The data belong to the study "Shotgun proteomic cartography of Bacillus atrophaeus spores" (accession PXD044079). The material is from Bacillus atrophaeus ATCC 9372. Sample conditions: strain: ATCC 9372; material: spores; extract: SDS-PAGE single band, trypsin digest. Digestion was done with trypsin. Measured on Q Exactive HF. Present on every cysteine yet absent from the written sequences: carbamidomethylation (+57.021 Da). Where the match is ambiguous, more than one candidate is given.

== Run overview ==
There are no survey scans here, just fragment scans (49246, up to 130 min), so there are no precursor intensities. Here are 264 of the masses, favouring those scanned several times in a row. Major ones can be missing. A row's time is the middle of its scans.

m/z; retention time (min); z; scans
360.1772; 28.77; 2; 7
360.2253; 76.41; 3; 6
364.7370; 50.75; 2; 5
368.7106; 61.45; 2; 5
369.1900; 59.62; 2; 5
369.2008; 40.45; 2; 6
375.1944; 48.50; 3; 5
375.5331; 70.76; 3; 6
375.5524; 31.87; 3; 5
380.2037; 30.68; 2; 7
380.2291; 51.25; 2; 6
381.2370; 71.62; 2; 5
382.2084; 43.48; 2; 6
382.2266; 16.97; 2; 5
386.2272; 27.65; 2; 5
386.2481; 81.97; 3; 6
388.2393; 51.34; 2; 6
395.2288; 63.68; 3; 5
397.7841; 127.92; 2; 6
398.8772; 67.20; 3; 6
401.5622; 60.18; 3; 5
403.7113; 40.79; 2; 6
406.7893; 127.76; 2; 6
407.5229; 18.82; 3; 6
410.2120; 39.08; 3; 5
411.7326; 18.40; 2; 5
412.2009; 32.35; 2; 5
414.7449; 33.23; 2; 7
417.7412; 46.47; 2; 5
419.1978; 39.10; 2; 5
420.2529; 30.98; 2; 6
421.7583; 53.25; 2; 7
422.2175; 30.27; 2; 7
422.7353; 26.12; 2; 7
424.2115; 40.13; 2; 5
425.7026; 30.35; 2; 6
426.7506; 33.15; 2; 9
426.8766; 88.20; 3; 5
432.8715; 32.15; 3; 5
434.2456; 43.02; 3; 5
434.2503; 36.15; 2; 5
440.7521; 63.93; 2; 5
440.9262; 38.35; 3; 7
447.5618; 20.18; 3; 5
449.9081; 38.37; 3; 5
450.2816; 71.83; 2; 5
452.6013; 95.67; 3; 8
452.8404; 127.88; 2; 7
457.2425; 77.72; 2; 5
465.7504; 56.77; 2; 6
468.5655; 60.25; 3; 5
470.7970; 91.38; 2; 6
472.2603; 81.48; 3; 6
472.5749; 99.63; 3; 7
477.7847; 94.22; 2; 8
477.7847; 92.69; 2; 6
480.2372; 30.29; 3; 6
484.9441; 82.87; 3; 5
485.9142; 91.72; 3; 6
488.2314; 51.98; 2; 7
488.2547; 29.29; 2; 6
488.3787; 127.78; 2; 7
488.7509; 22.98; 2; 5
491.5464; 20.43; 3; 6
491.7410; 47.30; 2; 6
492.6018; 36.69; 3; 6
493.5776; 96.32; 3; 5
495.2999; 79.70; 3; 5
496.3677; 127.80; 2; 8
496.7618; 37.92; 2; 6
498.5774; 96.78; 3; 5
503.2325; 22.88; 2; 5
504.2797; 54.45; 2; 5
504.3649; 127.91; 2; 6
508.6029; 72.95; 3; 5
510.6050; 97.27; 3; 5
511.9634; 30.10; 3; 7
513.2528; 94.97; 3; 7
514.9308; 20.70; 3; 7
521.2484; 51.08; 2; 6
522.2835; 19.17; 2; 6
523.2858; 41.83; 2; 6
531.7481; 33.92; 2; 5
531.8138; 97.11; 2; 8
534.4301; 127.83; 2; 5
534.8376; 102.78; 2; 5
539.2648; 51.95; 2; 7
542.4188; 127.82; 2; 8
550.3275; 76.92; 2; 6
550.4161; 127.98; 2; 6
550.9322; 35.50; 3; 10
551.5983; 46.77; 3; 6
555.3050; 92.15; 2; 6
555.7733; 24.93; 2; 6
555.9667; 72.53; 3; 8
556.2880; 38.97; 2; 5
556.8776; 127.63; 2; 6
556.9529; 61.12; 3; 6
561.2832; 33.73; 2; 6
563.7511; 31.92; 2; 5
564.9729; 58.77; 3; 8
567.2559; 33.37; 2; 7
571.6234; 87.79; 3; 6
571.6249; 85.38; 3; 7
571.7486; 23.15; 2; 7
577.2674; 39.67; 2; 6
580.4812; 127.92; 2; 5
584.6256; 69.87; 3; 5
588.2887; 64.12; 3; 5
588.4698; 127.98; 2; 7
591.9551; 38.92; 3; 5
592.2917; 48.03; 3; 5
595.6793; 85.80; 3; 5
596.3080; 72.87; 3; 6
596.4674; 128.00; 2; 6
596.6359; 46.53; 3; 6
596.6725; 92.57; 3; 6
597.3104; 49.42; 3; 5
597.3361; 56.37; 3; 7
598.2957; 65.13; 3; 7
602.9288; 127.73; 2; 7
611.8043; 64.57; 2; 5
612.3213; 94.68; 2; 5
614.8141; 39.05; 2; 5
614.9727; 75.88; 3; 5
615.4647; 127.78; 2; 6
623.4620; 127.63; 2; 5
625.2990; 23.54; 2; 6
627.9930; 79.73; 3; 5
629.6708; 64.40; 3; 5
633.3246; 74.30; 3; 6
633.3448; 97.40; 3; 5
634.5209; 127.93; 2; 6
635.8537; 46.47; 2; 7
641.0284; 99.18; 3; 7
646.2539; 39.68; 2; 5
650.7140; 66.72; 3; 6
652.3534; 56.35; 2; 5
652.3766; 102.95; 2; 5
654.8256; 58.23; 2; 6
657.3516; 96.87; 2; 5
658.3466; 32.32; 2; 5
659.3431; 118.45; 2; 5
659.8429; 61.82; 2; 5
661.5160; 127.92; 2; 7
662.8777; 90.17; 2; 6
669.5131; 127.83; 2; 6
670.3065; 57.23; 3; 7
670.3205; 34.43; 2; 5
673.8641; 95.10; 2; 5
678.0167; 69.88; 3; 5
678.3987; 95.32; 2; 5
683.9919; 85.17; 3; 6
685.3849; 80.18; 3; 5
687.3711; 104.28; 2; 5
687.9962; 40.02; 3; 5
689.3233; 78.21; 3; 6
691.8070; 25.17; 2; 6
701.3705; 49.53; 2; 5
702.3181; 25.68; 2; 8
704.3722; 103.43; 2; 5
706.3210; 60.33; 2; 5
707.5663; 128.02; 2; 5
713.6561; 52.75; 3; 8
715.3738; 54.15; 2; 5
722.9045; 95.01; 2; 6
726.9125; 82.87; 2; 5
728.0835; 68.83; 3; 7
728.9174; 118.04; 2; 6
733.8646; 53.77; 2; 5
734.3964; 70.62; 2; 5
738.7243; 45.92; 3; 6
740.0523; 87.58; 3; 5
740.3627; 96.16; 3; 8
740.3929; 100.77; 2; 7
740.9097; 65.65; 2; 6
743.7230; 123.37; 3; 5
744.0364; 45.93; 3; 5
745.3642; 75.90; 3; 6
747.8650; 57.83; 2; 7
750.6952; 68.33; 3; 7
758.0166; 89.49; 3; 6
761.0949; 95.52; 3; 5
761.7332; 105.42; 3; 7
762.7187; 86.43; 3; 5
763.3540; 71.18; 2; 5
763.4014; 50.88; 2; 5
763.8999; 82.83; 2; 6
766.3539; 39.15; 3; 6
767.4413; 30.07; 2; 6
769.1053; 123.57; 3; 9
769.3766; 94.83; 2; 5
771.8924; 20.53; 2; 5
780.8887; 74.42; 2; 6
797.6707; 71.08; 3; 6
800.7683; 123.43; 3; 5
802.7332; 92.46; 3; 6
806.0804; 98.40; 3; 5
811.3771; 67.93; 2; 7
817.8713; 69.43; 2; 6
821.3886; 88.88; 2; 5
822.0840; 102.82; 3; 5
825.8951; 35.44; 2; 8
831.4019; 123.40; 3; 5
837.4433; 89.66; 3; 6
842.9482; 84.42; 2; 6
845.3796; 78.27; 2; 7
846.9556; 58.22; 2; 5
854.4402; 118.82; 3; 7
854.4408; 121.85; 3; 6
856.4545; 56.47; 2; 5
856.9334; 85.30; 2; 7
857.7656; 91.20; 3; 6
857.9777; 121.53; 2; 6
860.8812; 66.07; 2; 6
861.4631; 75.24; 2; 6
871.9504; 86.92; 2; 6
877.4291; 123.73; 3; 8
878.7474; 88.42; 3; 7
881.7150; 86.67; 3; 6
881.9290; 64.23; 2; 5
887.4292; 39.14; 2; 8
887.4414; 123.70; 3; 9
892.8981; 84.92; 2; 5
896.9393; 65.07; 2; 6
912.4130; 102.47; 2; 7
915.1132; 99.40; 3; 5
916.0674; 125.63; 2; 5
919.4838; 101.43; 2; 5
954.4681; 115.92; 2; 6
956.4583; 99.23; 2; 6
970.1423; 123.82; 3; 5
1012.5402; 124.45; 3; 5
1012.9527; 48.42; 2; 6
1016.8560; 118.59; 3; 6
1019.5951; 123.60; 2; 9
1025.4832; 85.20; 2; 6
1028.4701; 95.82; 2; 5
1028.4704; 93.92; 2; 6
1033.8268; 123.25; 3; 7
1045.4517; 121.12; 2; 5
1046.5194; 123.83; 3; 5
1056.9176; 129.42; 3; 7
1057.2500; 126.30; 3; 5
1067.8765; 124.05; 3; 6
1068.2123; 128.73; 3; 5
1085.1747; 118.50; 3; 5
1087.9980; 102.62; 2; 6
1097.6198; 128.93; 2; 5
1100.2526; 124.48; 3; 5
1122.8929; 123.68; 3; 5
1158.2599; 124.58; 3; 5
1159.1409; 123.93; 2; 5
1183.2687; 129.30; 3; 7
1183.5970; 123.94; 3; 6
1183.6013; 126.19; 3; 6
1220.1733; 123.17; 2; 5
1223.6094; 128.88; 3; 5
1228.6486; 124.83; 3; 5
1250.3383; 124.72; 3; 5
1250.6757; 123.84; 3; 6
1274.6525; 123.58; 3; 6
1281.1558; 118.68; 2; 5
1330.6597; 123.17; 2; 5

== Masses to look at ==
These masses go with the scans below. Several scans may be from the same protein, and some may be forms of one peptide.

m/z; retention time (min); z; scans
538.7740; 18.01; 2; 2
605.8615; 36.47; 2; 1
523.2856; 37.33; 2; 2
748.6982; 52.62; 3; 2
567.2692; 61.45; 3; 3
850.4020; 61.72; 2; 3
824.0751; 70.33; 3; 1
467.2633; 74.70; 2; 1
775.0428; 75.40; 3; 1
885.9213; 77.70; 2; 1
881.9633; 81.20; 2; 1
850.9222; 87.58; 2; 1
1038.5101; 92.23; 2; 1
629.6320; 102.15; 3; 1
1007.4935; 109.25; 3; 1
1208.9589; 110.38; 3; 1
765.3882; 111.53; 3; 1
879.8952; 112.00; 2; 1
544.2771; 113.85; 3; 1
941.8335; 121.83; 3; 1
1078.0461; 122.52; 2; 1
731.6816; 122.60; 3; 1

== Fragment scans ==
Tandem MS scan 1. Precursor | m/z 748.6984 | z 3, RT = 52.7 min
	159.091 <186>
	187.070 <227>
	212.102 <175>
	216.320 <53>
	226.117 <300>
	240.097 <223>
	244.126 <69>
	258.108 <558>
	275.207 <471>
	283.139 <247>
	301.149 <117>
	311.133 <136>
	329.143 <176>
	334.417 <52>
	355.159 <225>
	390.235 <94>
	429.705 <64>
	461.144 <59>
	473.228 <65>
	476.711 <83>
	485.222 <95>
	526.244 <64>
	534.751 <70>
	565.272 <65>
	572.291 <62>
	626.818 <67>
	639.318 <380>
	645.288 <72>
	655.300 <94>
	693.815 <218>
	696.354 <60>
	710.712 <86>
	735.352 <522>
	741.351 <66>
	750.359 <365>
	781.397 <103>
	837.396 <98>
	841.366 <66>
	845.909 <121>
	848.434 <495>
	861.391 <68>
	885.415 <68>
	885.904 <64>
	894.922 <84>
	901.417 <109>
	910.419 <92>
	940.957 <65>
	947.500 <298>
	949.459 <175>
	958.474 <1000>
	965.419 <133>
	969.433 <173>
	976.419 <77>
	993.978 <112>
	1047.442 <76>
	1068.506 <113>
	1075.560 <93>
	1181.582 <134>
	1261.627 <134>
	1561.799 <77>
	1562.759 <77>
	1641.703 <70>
Assignment: EGAAPQEGKDWQVISEEDKK
Confidence: near certain, 99%
Protein: DUF177 domain-containing protein (BATR1942_05325, A0ABN3Z984)
Peak assignments: 275.207 is y2 | 390.235 is y3 | 735.352 is y6 | 848.434 is y7 | 947.500 is y8 | 1075.560 is y9 | 1261.627 is y10 | 1561.799 is y13 | 781.397 is y13++ | 845.909 is y14++ | 958.474 is y16++ | 993.978 is y17++ | 187.070 is b2 | 258.108 is b3 | 329.143 is b4 | 837.396 is y14-NH3++ | 901.417 is y15-NH3++ | 949.459 is y16-H2O++ | 240.097 is b3-H2O | 311.133 is b4-H2O | 965.419 is b10-H2O | 976.419 is b18-H2O++ | 301.149 is a4 | 226.117 is internal PQ | 355.159 is internal PQE | 655.300 is internal PQEGKD | 159.091 is imm. W

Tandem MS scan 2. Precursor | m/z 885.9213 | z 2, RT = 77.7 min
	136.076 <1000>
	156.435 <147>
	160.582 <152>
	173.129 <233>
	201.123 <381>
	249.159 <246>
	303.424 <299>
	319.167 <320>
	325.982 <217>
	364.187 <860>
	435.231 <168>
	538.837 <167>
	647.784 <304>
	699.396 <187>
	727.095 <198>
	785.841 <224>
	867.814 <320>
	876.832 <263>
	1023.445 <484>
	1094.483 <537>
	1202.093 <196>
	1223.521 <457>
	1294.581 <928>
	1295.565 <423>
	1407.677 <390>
Assignment: SLYIAEAGEHAMSYTK
Confidence: very likely, 90%
Protein: Hydrolase (BATR1942_10110, A0ABM5LYV6)
Peak assignments: 1023.445 is y9 | 1094.483 is y10 | 1223.521 is y11 | 1294.581 is y12 | 647.784 is y12++ | 1407.677 is y13 | 201.123 is b2 | 364.187 is b3 | 173.129 is a2 | 136.076 is imm. Y

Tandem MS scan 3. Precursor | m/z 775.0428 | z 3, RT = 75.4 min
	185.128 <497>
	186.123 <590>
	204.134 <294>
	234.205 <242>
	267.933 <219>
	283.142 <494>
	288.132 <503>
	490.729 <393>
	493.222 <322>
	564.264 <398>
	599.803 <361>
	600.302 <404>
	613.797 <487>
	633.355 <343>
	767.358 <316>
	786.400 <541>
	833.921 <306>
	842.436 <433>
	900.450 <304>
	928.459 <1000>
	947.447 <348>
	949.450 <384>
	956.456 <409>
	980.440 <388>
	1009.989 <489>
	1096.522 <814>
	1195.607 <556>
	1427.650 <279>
Assignment: AAHRKEGDDFVFDNSPEFLK picked at isotope +1
Confidence: very likely, 90%
Protein: IolS (BATR1942_17900, A0ABM5M2W5)
Peak assignments: 204.134 is y3++ | 633.355 is y5 | 949.450 is y8 | 1096.522 is y9 | 1195.607 is y10 | 980.440 is b9 | 490.729 is b9++ | 564.264 is b10++ | 613.797 is b11++

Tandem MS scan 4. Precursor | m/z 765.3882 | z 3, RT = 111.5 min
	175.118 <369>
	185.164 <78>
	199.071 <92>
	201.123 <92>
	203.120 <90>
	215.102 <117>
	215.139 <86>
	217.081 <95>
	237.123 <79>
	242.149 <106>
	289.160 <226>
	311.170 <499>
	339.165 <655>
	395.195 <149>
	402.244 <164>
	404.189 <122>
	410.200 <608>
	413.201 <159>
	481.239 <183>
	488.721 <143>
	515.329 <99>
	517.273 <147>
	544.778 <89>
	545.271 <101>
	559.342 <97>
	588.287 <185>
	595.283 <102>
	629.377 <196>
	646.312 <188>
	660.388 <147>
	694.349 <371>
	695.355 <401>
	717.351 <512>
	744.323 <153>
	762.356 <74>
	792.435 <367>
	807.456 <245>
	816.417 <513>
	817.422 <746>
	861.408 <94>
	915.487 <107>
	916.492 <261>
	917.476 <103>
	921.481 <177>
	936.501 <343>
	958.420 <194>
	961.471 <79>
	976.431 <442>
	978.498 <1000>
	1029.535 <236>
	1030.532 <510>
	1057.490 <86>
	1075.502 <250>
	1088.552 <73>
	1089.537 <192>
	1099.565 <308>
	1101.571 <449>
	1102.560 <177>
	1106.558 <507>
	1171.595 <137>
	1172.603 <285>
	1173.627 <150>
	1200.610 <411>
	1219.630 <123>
Assignment: EANKDGFVDVLQGEYNLLNR
Confidence: near certain, 99%
Protein: IolS (BATR1942_17900, A0ABM5M2W5)
Peak assignments: 175.118 is y1 | 289.160 is y2 | 402.244 is y3 | 515.329 is y4 | 629.377 is y5 | 792.435 is y6 | 921.481 is y7 | 978.498 is y8 | 1106.558 is y9 | 1219.630 is y10 | 861.408 is b8 | 976.431 is b9 | 488.721 is b9++ | 1075.502 is b10 | 961.471 is y8-NH3 | 481.239 is y8-NH3++ | 1088.552 is y9-H2O | 1089.537 is y9-NH3 | 544.778 is y9-H2O++ | 545.271 is y9-NH3++ | 744.323 is b7-H2O | 958.420 is b9-H2O | 1057.490 is b10-H2O
Likely interfering peptide: QAGVAANVVAEINDR, 2+, precursor 763.90. Ions: 404.189 is y3 | 517.273 is y4 | 646.312 is y5 | 717.351 is y6 | 816.417 is y7 | 915.487 is y8 | 1029.535 is y9

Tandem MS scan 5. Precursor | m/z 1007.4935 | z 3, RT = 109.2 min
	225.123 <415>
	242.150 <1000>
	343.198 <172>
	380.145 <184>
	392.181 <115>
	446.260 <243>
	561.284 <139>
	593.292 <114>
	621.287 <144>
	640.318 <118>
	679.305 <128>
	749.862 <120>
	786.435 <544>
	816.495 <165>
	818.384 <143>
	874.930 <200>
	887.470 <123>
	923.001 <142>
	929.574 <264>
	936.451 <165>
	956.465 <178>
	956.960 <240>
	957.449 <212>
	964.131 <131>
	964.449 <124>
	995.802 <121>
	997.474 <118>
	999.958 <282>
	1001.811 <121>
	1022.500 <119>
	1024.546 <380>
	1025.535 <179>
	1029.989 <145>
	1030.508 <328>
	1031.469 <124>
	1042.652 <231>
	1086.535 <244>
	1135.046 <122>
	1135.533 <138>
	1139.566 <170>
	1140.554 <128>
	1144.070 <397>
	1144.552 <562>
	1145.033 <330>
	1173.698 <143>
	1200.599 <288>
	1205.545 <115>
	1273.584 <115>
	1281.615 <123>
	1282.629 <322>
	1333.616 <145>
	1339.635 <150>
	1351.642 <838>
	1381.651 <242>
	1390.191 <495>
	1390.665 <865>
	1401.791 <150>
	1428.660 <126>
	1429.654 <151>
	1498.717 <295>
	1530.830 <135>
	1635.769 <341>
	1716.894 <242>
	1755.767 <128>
Assignment: LQTDYIDLFYIHFPDDHTPKDEAVK
Confidence: near certain, 99%
Protein: IolS (BATR1942_17900, A0ABM5M2W5)
Peak assignments: 446.260 is y4 | 561.284 is y5 | 786.435 is y7 | 887.470 is y8 | 1024.546 is y9 | 1139.566 is y10 | 1351.642 is y12 | 1498.717 is y13 | 749.862 is y13++ | 1635.769 is y14 | 818.384 is y14++ | 874.930 is y15++ | 956.465 is y16++ | 1029.989 is y17++ | 1086.535 is y18++ | 1144.070 is y19++ | 1200.599 is y20++ | 1339.635 is y22++ | 242.150 is b2 | 343.198 is b3 | 621.287 is b5 | 1333.616 is y12-H2O | 1135.046 is y19-H2O++ | 1135.533 is y19-NH3++ | 1381.651 is y23-NH3++ | 225.123 is b2-NH3 | 1428.660 is b24-H2O++ | 593.292 is a5 | 1001.811 is prec-NH3+++ | 380.145 is internal TDY | 392.181 is internal DYI | 956.960 is y16++ isotope

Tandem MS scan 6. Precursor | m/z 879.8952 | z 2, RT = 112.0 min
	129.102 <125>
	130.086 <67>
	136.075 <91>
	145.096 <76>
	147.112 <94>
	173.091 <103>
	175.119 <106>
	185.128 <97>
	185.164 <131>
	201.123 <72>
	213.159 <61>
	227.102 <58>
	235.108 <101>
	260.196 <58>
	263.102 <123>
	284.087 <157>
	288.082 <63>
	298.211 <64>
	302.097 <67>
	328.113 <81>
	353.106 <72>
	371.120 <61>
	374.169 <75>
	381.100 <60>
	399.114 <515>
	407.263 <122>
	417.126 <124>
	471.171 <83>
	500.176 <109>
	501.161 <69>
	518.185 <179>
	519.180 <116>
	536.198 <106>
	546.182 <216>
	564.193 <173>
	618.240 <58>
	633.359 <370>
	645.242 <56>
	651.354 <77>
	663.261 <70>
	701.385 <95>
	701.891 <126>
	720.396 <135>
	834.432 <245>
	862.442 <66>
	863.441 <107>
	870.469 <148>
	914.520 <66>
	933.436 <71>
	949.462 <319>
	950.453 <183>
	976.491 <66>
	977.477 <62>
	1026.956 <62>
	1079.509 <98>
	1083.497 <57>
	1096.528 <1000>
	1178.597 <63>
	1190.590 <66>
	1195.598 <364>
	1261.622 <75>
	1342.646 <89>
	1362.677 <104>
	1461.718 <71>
Assignment: EGDDFVFDNSPEFLK
Confidence: near certain, 99%
Protein: IolS (BATR1942_17900, A0ABM5M2W5)
Peak assignments: 147.112 is y1 | 260.196 is y2 | 407.263 is y3 | 633.359 is y5 | 720.396 is y6 | 834.432 is y7 | 949.462 is y8 | 1096.528 is y9 | 1195.598 is y10 | 302.097 is b3 | 417.126 is b4 | 564.193 is b5 | 663.261 is b6 | 129.102 is y1-H2O | 130.086 is y1-NH3 | 1079.509 is y9-NH3 | 284.087 is b3-H2O | 399.114 is b4-H2O | 546.182 is b5-H2O | 645.242 is b6-H2O | 536.198 is a5 | 227.102 is internal PE | 235.108 is internal DF-CO | 263.102 is internal DF | 288.082 is internal GDD | 374.169 is internal PEF

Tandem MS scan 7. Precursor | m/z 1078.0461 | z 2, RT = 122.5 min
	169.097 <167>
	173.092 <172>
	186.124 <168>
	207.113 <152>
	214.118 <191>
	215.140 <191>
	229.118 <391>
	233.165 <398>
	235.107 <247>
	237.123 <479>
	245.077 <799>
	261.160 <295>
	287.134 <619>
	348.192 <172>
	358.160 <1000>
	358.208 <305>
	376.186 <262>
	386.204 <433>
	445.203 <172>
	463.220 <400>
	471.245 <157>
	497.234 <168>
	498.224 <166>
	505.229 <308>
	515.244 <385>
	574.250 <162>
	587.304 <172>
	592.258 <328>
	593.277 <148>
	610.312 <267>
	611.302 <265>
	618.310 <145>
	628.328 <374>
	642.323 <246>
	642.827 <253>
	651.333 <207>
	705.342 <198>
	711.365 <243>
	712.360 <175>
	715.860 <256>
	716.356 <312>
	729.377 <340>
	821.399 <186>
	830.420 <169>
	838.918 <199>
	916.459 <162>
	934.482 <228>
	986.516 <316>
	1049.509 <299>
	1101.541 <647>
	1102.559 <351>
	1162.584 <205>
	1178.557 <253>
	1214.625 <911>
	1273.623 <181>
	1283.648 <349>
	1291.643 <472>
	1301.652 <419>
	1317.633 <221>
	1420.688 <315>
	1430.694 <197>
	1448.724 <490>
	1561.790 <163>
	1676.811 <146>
Assignment: TANVELTKEDISFIDELFA
Confidence: near certain, 99%
Protein: IolS (BATR1942_17900, A0ABM5M2W5)
Peak assignments: 237.123 is y2 | 173.092 is b2 | 287.134 is b3 | 386.204 is b4 | 515.244 is b5 | 628.328 is b6 | 729.377 is b7 | 986.516 is b9 | 1101.541 is b10 | 1214.625 is b11 | 1301.652 is b12 | 651.333 is b12++ | 1448.724 is b13 | 1561.790 is b14 | 838.918 is b15++ | 705.342 is y12-NH3++ | 497.234 is b5-H2O | 498.224 is b5-NH3 | 610.312 is b6-H2O | 611.302 is b6-NH3 | 711.365 is b7-H2O | 1283.648 is b12-H2O | 642.323 is b12-H2O++ | 642.827 is b12-NH3++ | 715.860 is b13-H2O++ | 716.356 is b13-NH3++ | 358.208 is a4 | 186.124 is internal NV-CO | 207.113 is internal SF-CO | 214.118 is internal NV | 215.140 is internal LT | 229.118 is internal VE | 233.165 is internal FI-CO | 235.107 is internal SF | 245.077 is internal ED | 261.160 is internal FI | 348.192 is internal ISF | 358.160 is internal EDI | 376.186 is internal FID | 463.220 is internal DISF | 471.245 is internal IDEL | 505.229 is internal FIDE

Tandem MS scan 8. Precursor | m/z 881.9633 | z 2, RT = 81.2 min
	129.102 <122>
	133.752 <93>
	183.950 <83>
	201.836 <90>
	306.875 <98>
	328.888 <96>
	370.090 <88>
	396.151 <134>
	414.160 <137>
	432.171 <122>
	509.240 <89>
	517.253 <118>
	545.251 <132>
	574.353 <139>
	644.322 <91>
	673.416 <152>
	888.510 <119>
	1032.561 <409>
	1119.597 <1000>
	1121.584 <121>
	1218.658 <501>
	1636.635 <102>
Assignment: AGSSELVSGSSQVSGGLLK
Confidence: very likely, 90%
Protein: Methyl-accepting protein (BATR1942_02705, A0ABM5LUT3)
Peak assignments: 574.353 is y6 | 673.416 is y7 | 888.510 is y9 | 1032.561 is y11 | 1119.597 is y12 | 1218.658 is y13 | 432.171 is b5 | 545.251 is b6 | 644.322 is b7 | 129.102 is y1-H2O | 414.160 is b5-H2O

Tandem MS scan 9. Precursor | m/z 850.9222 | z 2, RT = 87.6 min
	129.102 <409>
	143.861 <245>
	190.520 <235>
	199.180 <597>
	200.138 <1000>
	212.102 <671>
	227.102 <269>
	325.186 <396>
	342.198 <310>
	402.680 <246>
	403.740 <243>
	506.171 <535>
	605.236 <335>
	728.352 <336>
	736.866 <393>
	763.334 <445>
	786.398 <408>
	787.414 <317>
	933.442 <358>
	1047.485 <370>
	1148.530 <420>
Assignment: NIPNLTNGLNEMNQK picked at isotope +1
Confidence: toss-up, 60%
Close rivals: N[Deamidated]IPNLTNGLNEMNQK - long shot, 30%
Protein: Methyl-accepting protein (BATR1942_02705, A0ABM5LUT3)
Peak assignments under the best match: 763.334 is y6 | 933.442 is y8 | 1047.485 is y9 | 1148.530 is y10 | 736.866 is y13++ | 325.186 is b3 | 129.102 is y1-H2O | 728.352 is y13-NH3++ | 200.138 is a2 | 212.102 is internal PN

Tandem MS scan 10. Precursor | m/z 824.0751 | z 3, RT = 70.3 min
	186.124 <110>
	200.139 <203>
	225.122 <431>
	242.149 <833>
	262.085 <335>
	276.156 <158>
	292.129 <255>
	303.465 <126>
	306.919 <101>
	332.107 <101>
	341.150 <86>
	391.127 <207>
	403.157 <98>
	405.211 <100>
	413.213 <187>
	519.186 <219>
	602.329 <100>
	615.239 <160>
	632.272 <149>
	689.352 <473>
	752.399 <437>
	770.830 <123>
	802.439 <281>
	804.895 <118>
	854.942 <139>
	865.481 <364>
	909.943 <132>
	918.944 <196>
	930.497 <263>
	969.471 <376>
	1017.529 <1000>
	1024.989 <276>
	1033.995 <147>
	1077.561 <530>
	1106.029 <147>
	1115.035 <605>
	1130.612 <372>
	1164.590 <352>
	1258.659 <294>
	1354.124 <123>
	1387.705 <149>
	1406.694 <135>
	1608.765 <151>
Assignment: LQYQTEVSDELSPDLPNKHKE
Confidence: near certain, 99%
Protein: Integral inner membrane protein (BATR1942_06940, A0ABM5LX13)
Peak assignments: 276.156 is y2 | 413.213 is y3 | 752.399 is y6 | 865.481 is y7 | 1077.561 is y9 | 1164.590 is y10 | 1608.765 is y14 | 804.895 is y14++ | 918.944 is y16++ | 969.471 is y17++ | 1115.035 is y19++ | 242.149 is b2 | 405.211 is b3 | 909.943 is y16-H2O++ | 1024.989 is y18-NH3++ | 1106.029 is y19-H2O++ | 225.122 is b2-NH3 | 292.129 is internal QY | 332.107 is internal SDE
Likely interfering peptide: M[Oxidation]NEQISQLSQGIER, 2+, precursor 824.90. Ions: 262.085 is b2 | 391.127 is b3 | 519.186 is b4 | 689.352 is y6 | 802.439 is y7 | 930.497 is y8 | 1017.529 is y9 | 1130.612 is y10 | 1387.705 is y12

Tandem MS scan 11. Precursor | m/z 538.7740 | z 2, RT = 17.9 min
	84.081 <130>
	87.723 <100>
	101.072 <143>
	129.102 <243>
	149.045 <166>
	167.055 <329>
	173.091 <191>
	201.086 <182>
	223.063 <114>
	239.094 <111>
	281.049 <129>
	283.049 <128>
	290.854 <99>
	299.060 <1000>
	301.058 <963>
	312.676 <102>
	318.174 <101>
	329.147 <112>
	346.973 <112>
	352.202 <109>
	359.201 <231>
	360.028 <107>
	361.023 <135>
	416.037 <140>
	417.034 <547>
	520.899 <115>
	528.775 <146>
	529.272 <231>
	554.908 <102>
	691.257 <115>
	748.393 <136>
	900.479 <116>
Assignment: AEQLKDNMK
Confidence: very likely, 90%
Protein: IolS (BATR1942_17900, A0ABM5M2W5)
Peak assignments: 748.393 is y6 | 201.086 is b2 | 329.147 is b3 | 129.102 is y1-H2O | 173.091 is a2 | 84.081 is imm. K-NH3 | 101.072 is imm. Q

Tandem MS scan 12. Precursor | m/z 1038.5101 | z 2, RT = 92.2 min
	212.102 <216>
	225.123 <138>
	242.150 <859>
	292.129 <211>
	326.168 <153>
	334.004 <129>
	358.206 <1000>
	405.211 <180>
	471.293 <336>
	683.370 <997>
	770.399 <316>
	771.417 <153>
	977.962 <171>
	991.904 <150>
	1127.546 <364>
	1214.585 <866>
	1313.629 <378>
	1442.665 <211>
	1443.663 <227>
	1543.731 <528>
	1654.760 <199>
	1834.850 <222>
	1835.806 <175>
Relative to scan 10, the neutral mass is about 394.20 Da lighter. The peaks in common include scan 10's b2 and b3. Shifted by that mass: that scan's y6 to 358.206 (y3 here), y7 to 471.293 (y4 here), y9 to 683.370 (y6 here), y10 to 770.399 (y7 here), y14 to 1214.585 (y11 here).
Assignment: LQYQTEVSDELSPDLPNK
Confidence: near certain, 99%
Protein: Integral inner membrane protein (BATR1942_06940, A0ABM5LX13)
Peak assignments: 358.206 is y3 | 471.293 is y4 | 683.370 is y6 | 770.399 is y7 | 1127.546 is y10 | 1214.585 is y11 | 1313.629 is y12 | 1442.665 is y13 | 1543.731 is y14 | 1834.850 is y16 | 242.150 is b2 | 405.211 is b3 | 1654.760 is y15-NH3 | 225.123 is b2-NH3 | 212.102 is internal PN | 292.129 is internal QY | 326.168 is internal PDL | 1443.663 is y13 isotope

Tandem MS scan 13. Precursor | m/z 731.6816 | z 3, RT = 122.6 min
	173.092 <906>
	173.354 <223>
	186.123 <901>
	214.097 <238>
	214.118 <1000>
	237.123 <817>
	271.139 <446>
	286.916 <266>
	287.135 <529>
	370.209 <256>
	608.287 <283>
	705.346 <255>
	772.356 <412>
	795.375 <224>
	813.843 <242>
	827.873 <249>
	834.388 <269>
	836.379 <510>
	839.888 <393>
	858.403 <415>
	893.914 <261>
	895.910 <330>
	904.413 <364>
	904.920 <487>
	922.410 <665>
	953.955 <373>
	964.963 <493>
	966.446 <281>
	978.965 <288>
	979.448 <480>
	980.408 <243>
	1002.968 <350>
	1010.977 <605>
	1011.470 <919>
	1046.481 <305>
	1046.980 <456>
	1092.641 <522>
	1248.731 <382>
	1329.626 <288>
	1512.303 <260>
Assignment: TANVELTKEDISFIDELFA with a calcium ion in place of two protons (+37.947 Da) (unlocalised)
Confidence: toss-up, 40%
Protein: IolS (BATR1942_17900, A0ABM5M2W5), if the peptide is right
Peak assignments: 237.123 is y2 | 839.888 is y14++ | 904.413 is y15++ | 953.955 is y16++ | 1010.977 is y17++ | 1046.481 is y18++ | 173.092 is b2 | 287.135 is b3 | 922.410 is b16++ | 978.965 is b17++ | 895.910 is y15-NH3++ | 904.920 is y15++ isotope | 1011.470 is y17++ isotope | 1046.980 is y18++ isotope

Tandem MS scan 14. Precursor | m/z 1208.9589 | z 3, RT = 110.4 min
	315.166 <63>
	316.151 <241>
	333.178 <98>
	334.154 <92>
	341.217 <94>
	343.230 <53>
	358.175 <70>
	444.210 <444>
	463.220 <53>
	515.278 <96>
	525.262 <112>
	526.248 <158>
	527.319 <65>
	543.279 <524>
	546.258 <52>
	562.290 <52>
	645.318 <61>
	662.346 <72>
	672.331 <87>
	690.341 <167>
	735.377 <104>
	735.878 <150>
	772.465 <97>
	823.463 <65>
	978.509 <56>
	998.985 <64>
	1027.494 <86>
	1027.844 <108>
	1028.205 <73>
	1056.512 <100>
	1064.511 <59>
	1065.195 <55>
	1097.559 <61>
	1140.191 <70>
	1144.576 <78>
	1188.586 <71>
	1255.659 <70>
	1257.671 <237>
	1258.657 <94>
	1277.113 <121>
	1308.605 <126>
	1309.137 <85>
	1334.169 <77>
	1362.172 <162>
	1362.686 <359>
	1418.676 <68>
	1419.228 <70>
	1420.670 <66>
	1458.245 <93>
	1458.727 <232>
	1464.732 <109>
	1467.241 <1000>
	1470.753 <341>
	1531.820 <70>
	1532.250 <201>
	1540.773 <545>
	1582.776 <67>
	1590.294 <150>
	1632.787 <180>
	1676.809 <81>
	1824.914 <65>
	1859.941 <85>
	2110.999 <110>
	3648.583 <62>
Assignment: SDLQVFPIGLGTNAVGGHNLYPDLNEEAGKELVR picked at isotope +2
Confidence: very likely, 90%
Protein: IolS (BATR1942_17900, A0ABM5M2W5)
Peak assignments: 772.465 is y7 | 1144.576 is y10 | 1257.671 is y11 | 735.377 is y13++ | 1632.787 is y14 | 1859.941 is y16 | 998.985 is y17++ | 1027.494 is y18++ | 2110.999 is y19 | 1277.113 is y24++ | 1362.172 is y26++ | 1467.241 is y28++ | 1540.773 is y29++ | 1590.294 is y30++ | 316.151 is b3 | 444.210 is b4 | 543.279 is b5 | 690.341 is b6 | 1458.245 is y28-H2O++ | 1458.727 is y28-NH3++ | 1532.250 is y29-NH3++ | 525.262 is b5-H2O | 526.248 is b5-NH3 | 672.331 is b6-H2O | 515.278 is a5 | 662.346 is a6 | 315.166 is internal GKE | 341.217 is internal LQV | 735.878 is y13++ isotope

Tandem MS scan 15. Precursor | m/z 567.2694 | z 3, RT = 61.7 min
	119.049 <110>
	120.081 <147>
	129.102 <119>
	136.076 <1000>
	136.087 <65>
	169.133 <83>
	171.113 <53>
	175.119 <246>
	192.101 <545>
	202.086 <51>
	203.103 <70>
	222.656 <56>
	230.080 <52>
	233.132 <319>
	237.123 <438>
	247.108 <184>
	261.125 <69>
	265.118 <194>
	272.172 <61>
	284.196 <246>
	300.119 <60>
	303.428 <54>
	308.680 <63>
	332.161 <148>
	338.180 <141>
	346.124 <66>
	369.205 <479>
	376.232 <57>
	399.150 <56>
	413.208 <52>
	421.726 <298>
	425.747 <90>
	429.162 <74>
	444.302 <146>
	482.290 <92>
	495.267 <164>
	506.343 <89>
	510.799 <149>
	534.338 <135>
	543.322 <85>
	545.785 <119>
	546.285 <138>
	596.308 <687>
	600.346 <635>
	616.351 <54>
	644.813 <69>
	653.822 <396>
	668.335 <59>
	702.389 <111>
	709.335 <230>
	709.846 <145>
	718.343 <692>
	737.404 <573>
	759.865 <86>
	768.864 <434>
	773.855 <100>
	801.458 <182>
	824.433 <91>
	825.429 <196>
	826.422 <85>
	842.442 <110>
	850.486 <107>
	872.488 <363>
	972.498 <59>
Assignment: YTEDTTFPEGDLRR
Confidence: near certain, 99%
Protein: IolS (BATR1942_17900, A0ABM5M2W5)
Peak assignments: 175.119 is y1 | 444.302 is y3 | 222.656 is y3++ | 616.351 is y5 | 308.680 is y5++ | 842.442 is y7 | 421.726 is y7++ | 545.785 is y9++ | 596.308 is y10++ | 653.822 is y11++ | 718.343 is y12++ | 768.864 is y13++ | 265.118 is b2 | 824.433 is y7-H2O | 644.813 is y11-H2O++ | 709.335 is y12-H2O++ | 759.865 is y13-H2O++ | 247.108 is b2-H2O | 237.123 is a2 | 203.103 is internal TT | 346.124 is internal TED | 399.150 is internal PEGD | 668.335 is internal PEGDLR | 120.081 is imm. F | 136.076 is imm. Y | 546.285 is y9++ isotope

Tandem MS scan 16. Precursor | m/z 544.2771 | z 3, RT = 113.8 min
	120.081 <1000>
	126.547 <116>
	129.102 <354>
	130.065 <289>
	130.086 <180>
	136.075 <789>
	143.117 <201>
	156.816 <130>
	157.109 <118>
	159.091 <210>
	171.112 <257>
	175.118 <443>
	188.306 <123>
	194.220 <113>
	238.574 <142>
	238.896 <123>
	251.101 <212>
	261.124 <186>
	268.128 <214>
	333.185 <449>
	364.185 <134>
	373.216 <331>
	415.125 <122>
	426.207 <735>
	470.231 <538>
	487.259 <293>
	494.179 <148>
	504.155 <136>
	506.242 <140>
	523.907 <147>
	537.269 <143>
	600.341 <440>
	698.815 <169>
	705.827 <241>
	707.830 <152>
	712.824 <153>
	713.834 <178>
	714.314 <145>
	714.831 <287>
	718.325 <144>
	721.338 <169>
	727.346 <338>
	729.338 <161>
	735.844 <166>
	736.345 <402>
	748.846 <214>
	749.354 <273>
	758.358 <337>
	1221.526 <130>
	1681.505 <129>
Assignment: none found

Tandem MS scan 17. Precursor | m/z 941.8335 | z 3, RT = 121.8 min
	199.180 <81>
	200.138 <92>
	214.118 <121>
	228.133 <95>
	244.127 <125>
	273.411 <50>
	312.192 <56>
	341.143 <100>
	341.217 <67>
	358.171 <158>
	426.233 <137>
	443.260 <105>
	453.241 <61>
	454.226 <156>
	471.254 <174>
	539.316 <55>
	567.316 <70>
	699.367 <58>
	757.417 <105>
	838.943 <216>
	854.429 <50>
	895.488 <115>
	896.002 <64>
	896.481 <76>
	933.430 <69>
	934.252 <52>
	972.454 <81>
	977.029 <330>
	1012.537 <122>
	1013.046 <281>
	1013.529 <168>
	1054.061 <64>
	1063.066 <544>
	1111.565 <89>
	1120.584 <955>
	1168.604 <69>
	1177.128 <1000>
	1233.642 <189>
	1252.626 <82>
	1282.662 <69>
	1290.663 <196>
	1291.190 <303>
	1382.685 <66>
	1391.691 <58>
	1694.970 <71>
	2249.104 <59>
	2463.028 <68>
Assignment: SGVNLLDTAYIYGVGRSEELIGEVLR
Confidence: very likely, 90%
Protein: IolS (BATR1942_17900, A0ABM5M2W5)
Peak assignments: 757.417 is y14++ | 838.943 is y15++ | 895.488 is y16++ | 977.029 is y17++ | 1012.537 is y18++ | 1063.066 is y19++ | 1120.584 is y20++ | 1177.128 is y21++ | 1233.642 is y22++ | 1290.663 is y23++ | 244.127 is b3 | 358.171 is b4 | 471.254 is b5 | 699.367 is b7 | 1054.061 is y19-H2O++ | 1111.565 is y20-H2O++ | 1168.604 is y21-NH3++ | 341.143 is b4-NH3 | 453.241 is b5-H2O | 454.226 is b5-NH3 | 567.316 is b6-NH3 | 854.429 is b9-NH3 | 443.260 is a5 | 200.138 is internal NL-CO | 214.118 is internal VN | 228.133 is internal NL | 341.217 is internal NLL | 1013.046 is y18++ isotope

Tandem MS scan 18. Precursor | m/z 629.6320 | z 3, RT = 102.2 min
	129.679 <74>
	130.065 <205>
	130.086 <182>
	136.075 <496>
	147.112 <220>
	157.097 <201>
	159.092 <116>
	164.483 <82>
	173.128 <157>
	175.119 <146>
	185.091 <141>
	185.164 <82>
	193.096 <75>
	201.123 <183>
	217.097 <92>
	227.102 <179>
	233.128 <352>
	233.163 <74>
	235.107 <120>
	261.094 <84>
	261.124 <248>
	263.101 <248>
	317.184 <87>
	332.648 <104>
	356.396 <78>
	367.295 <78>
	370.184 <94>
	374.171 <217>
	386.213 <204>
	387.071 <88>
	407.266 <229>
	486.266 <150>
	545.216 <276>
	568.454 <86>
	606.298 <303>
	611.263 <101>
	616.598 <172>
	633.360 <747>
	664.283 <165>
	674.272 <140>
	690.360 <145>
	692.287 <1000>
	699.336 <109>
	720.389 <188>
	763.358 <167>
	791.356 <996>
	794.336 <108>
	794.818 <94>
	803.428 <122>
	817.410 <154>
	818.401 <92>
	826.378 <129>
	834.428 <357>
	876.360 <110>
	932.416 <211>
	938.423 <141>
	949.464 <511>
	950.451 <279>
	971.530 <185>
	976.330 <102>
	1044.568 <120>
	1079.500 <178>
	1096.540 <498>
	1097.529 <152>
Relative to scan 6, the neutral mass is about 128.10 Da heavier. The peaks in common include scan 6's y1, y3, y5, y6, y7, y8 and y9. Shifted by that mass: that scan's b4 to 545.216 (b5 here), b5 to 692.287 (b6 here), b6 to 791.356 (b7 here).
Assignment: KEGDDFVFDNSPEFLK
Confidence: near certain, 99%
Protein: IolS (BATR1942_17900, A0ABM5M2W5)
Peak assignments: 147.112 is y1 | 407.266 is y3 | 633.360 is y5 | 317.184 is y5++ | 720.389 is y6 | 834.428 is y7 | 949.464 is y8 | 1096.540 is y9 | 545.216 is b5 | 692.287 is b6 | 791.356 is b7 | 938.423 is b8 | 130.086 is y1-NH3 | 817.410 is y7-NH3 | 1079.500 is y9-NH3 | 674.272 is b6-H2O | 763.358 is a7 | 157.097 is internal SP-CO | 185.091 is internal SP | 227.102 is internal PE | 235.107 is internal DF-CO | 263.101 is internal DF | 374.171 is internal PEF

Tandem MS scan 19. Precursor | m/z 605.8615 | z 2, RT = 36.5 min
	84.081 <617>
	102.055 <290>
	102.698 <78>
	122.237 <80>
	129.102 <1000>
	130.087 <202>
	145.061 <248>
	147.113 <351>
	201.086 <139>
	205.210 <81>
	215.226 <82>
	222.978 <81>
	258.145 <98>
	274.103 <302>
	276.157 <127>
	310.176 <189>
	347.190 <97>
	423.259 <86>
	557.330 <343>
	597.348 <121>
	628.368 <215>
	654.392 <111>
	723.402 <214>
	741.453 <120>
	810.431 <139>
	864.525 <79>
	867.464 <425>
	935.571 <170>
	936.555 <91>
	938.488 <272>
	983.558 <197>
Assignment: KVNQLAPIAEK
Confidence: near certain, 99%
Protein: IolS (BATR1942_17900, A0ABM5M2W5)
Peak assignments: 147.113 is y1 | 276.157 is y2 | 347.190 is y3 | 557.330 is y5 | 628.368 is y6 | 741.453 is y7 | 983.558 is y9 | 654.392 is b6 | 864.525 is b8 | 935.571 is b9 | 129.102 is y1-H2O | 130.087 is y1-NH3 | 258.145 is y2-H2O | 597.348 is prec-NH3++ | 84.081 is imm. K-NH3 | 102.055 is imm. E
Likely interfering peptide: SGEAGSGSGVIYK, 2+, precursor 606.30. Ions: 145.061 is b2 | 274.103 is b3 | 310.176 is y2 | 423.259 is y3 | 723.402 is y7 | 867.464 is y9

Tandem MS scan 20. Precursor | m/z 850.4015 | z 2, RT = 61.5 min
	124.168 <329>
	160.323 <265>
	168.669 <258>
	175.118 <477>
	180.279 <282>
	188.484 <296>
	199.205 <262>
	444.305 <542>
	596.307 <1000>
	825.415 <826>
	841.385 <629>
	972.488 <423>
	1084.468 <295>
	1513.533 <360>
The same neutral mass as scan 15, in a different charge state and at about the same time. Shared peaks include scan 15's y1, y3 and y10++.
Assignment: YTEDTTFPEGDLRR
Confidence: very likely, 90%
Protein: IolS (BATR1942_17900, A0ABM5M2W5)
Peak assignments: 175.118 is y1 | 444.305 is y3 | 596.307 is y10++ | 1084.468 is b9 | 825.415 is y7-NH3 | 972.488 is y8-NH3 | 841.385 is prec-H2O++

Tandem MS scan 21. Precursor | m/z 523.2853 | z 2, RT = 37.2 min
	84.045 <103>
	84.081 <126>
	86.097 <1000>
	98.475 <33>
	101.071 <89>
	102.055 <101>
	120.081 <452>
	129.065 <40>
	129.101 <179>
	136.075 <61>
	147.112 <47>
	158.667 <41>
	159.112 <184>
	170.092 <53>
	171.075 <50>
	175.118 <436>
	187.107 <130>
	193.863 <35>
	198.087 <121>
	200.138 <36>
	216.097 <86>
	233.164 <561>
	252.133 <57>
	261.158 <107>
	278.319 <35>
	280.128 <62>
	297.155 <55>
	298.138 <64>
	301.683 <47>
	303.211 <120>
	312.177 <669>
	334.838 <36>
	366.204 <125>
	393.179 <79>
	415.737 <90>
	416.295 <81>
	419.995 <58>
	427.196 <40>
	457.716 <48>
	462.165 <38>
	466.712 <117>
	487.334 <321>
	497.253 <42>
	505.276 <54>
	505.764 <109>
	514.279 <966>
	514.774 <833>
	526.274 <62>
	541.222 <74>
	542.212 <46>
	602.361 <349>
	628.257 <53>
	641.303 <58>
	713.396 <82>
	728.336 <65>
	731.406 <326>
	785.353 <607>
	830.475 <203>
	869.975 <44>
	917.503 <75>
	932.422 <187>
Assignment: QSVEDALKR
Confidence: near certain, 99%
Protein: IolS (BATR1942_17900, A0ABM5M2W5)
Peak assignments: 175.118 is y1 | 303.211 is y2 | 416.295 is y3 | 487.334 is y4 | 602.361 is y5 | 301.683 is y5++ | 731.406 is y6 | 366.204 is y6++ | 830.475 is y7 | 415.737 is y7++ | 917.503 is y8 | 216.097 is b2 | 713.396 is y6-H2O | 198.087 is b2-H2O | 297.155 is b3-H2O | 298.138 is b3-NH3 | 541.222 is b5-H2O | 542.212 is b5-NH3 | 101.071 is a1 | 514.279 is prec-H2O++ | 514.774 is prec-NH3++ | 159.112 is internal SV-CO | 187.107 is internal SV | 84.045 is imm. E-H2O | 84.081 is imm. K-NH3 | 86.097 is imm. L/I | 102.055 is imm. E
Likely interfering peptide: IFGSDVDHR, 2+, precursor 523.26. Ions: 261.158 is b2 | 312.177 is y2 | 526.274 is y4 | 641.303 is y5 | 785.353 is y7 | 932.422 is y8

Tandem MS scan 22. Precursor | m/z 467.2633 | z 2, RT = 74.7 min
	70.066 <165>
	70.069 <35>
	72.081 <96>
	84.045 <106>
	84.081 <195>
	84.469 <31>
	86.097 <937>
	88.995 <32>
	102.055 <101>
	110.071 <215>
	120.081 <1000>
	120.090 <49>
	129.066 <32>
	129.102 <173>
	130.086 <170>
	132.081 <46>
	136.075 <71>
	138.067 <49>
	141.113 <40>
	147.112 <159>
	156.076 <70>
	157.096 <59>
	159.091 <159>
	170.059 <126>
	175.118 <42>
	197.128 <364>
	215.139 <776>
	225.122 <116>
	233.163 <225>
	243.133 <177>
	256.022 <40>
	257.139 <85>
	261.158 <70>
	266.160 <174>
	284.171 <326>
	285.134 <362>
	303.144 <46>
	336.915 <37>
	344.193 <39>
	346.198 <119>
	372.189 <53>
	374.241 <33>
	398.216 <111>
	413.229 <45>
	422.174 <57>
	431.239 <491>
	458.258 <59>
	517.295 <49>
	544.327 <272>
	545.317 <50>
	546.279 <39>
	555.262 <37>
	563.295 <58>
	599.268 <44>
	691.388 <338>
Assignment: ELFIFHK
Confidence: near certain, 99%
Protein: DUF177 domain-containing protein (BATR1942_05325, A0ABN3Z984)
Peak assignments: 147.112 is y1 | 284.171 is y2 | 431.239 is y3 | 544.327 is y4 | 691.388 is y5 | 346.198 is y5++ | 243.133 is b2 | 129.102 is y1-H2O | 130.086 is y1-NH3 | 266.160 is y2-H2O | 413.229 is y3-H2O | 225.122 is b2-H2O | 372.189 is b3-H2O | 102.055 is a1 | 215.139 is a2 | 458.258 is prec-H2O++ | 233.163 is internal LF-CO | 257.139 is internal FH-CO | 261.158 is internal LF | 285.134 is internal FH | 374.241 is internal LFI | 398.216 is internal IFH | 84.045 is imm. E-H2O | 84.081 is imm. K-NH3 | 86.097 is imm. L/I | 110.071 is imm. H | 120.081 is imm. F

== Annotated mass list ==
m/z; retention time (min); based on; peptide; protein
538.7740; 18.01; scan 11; AEQLKDNMK; IolS (A0ABM5M2W5)
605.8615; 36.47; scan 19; KVNQLAPIAEK; IolS (A0ABM5M2W5)
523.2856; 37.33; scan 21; QSVEDALKR; IolS (A0ABM5M2W5)
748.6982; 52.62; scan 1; EGAAPQEGKDWQVISEEDKK; DUF177 domain-containing protein (A0ABN3Z984)
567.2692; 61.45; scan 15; YTEDTTFPEGDLRR; IolS (A0ABM5M2W5)
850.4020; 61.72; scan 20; YTEDTTFPEGDLRR; IolS (A0ABM5M2W5)
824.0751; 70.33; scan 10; LQYQTEVSDELSPDLPNKHKE; Integral inner membrane protein (A0ABM5LX13)
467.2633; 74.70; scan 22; ELFIFHK; DUF177 domain-containing protein (A0ABN3Z984)
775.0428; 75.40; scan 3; AAHRKEGDDFVFDNSPEFLK picked at isotope +1; IolS (A0ABM5M2W5)
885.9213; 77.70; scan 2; SLYIAEAGEHAMSYTK; Hydrolase (A0ABM5LYV6)
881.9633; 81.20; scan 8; AGSSELVSGSSQVSGGLLK; Methyl-accepting protein (A0ABM5LUT3)
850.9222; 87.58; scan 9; NIPNLTNGLNEMNQK picked at isotope +1 (uncertain); Methyl-accepting protein (A0ABM5LUT3)
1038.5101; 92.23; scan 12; LQYQTEVSDELSPDLPNK; Integral inner membrane protein (A0ABM5LX13)
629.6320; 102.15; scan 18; KEGDDFVFDNSPEFLK; IolS (A0ABM5M2W5)
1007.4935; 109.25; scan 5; LQTDYIDLFYIHFPDDHTPKDEAVK; IolS (A0ABM5M2W5)
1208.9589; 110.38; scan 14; SDLQVFPIGLGTNAVGGHNLYPDLNEEAGKELVR picked at isotope +2; IolS (A0ABM5M2W5)
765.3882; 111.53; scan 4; EANKDGFVDVLQGEYNLLNR; IolS (A0ABM5M2W5)
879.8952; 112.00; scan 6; EGDDFVFDNSPEFLK; IolS (A0ABM5M2W5)
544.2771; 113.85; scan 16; unknown; -
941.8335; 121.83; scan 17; SGVNLLDTAYIYGVGRSEELIGEVLR; IolS (A0ABM5M2W5)
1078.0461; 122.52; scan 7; TANVELTKEDISFIDELFA; IolS (A0ABM5M2W5)
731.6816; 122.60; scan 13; TANVELTKEDISFIDELFA with a calcium ion in place of two protons (+37.947 Da) (unlocalised) (only a guess); IolS (A0ABM5M2W5), if the peptide is right

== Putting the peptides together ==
- Scans 1 and 22: 2 peptides of DUF177 domain-containing protein (BATR1942_05325, A0ABN3Z984). These scans cover residues 84-90 and 133-152 of its 172 residues.
- Scans 3, 4, 5, 6, 7, 11, 14, 15, 17, 18, 19, 20 and 21: 12 peptides of IolS (BATR1942_17900, A0ABM5M2W5). These scans cover residues 9-42, 47-72, 85-138, 164-183, 215-228, 244-254 and 283-310 of its 310 residues. Scan 13 may belong here too.
- Scans 8 and 9: 2 peptides of Methyl-accepting protein (BATR1942_02705, A0ABM5LUT3). These scans cover residues 284-298 and 484-502 of its 775 residues.
- Scans 10 and 12: 2 peptides of Integral inner membrane protein (BATR1942_06940, A0ABM5LX13). These scans cover residues 129-149 of its 149 residues.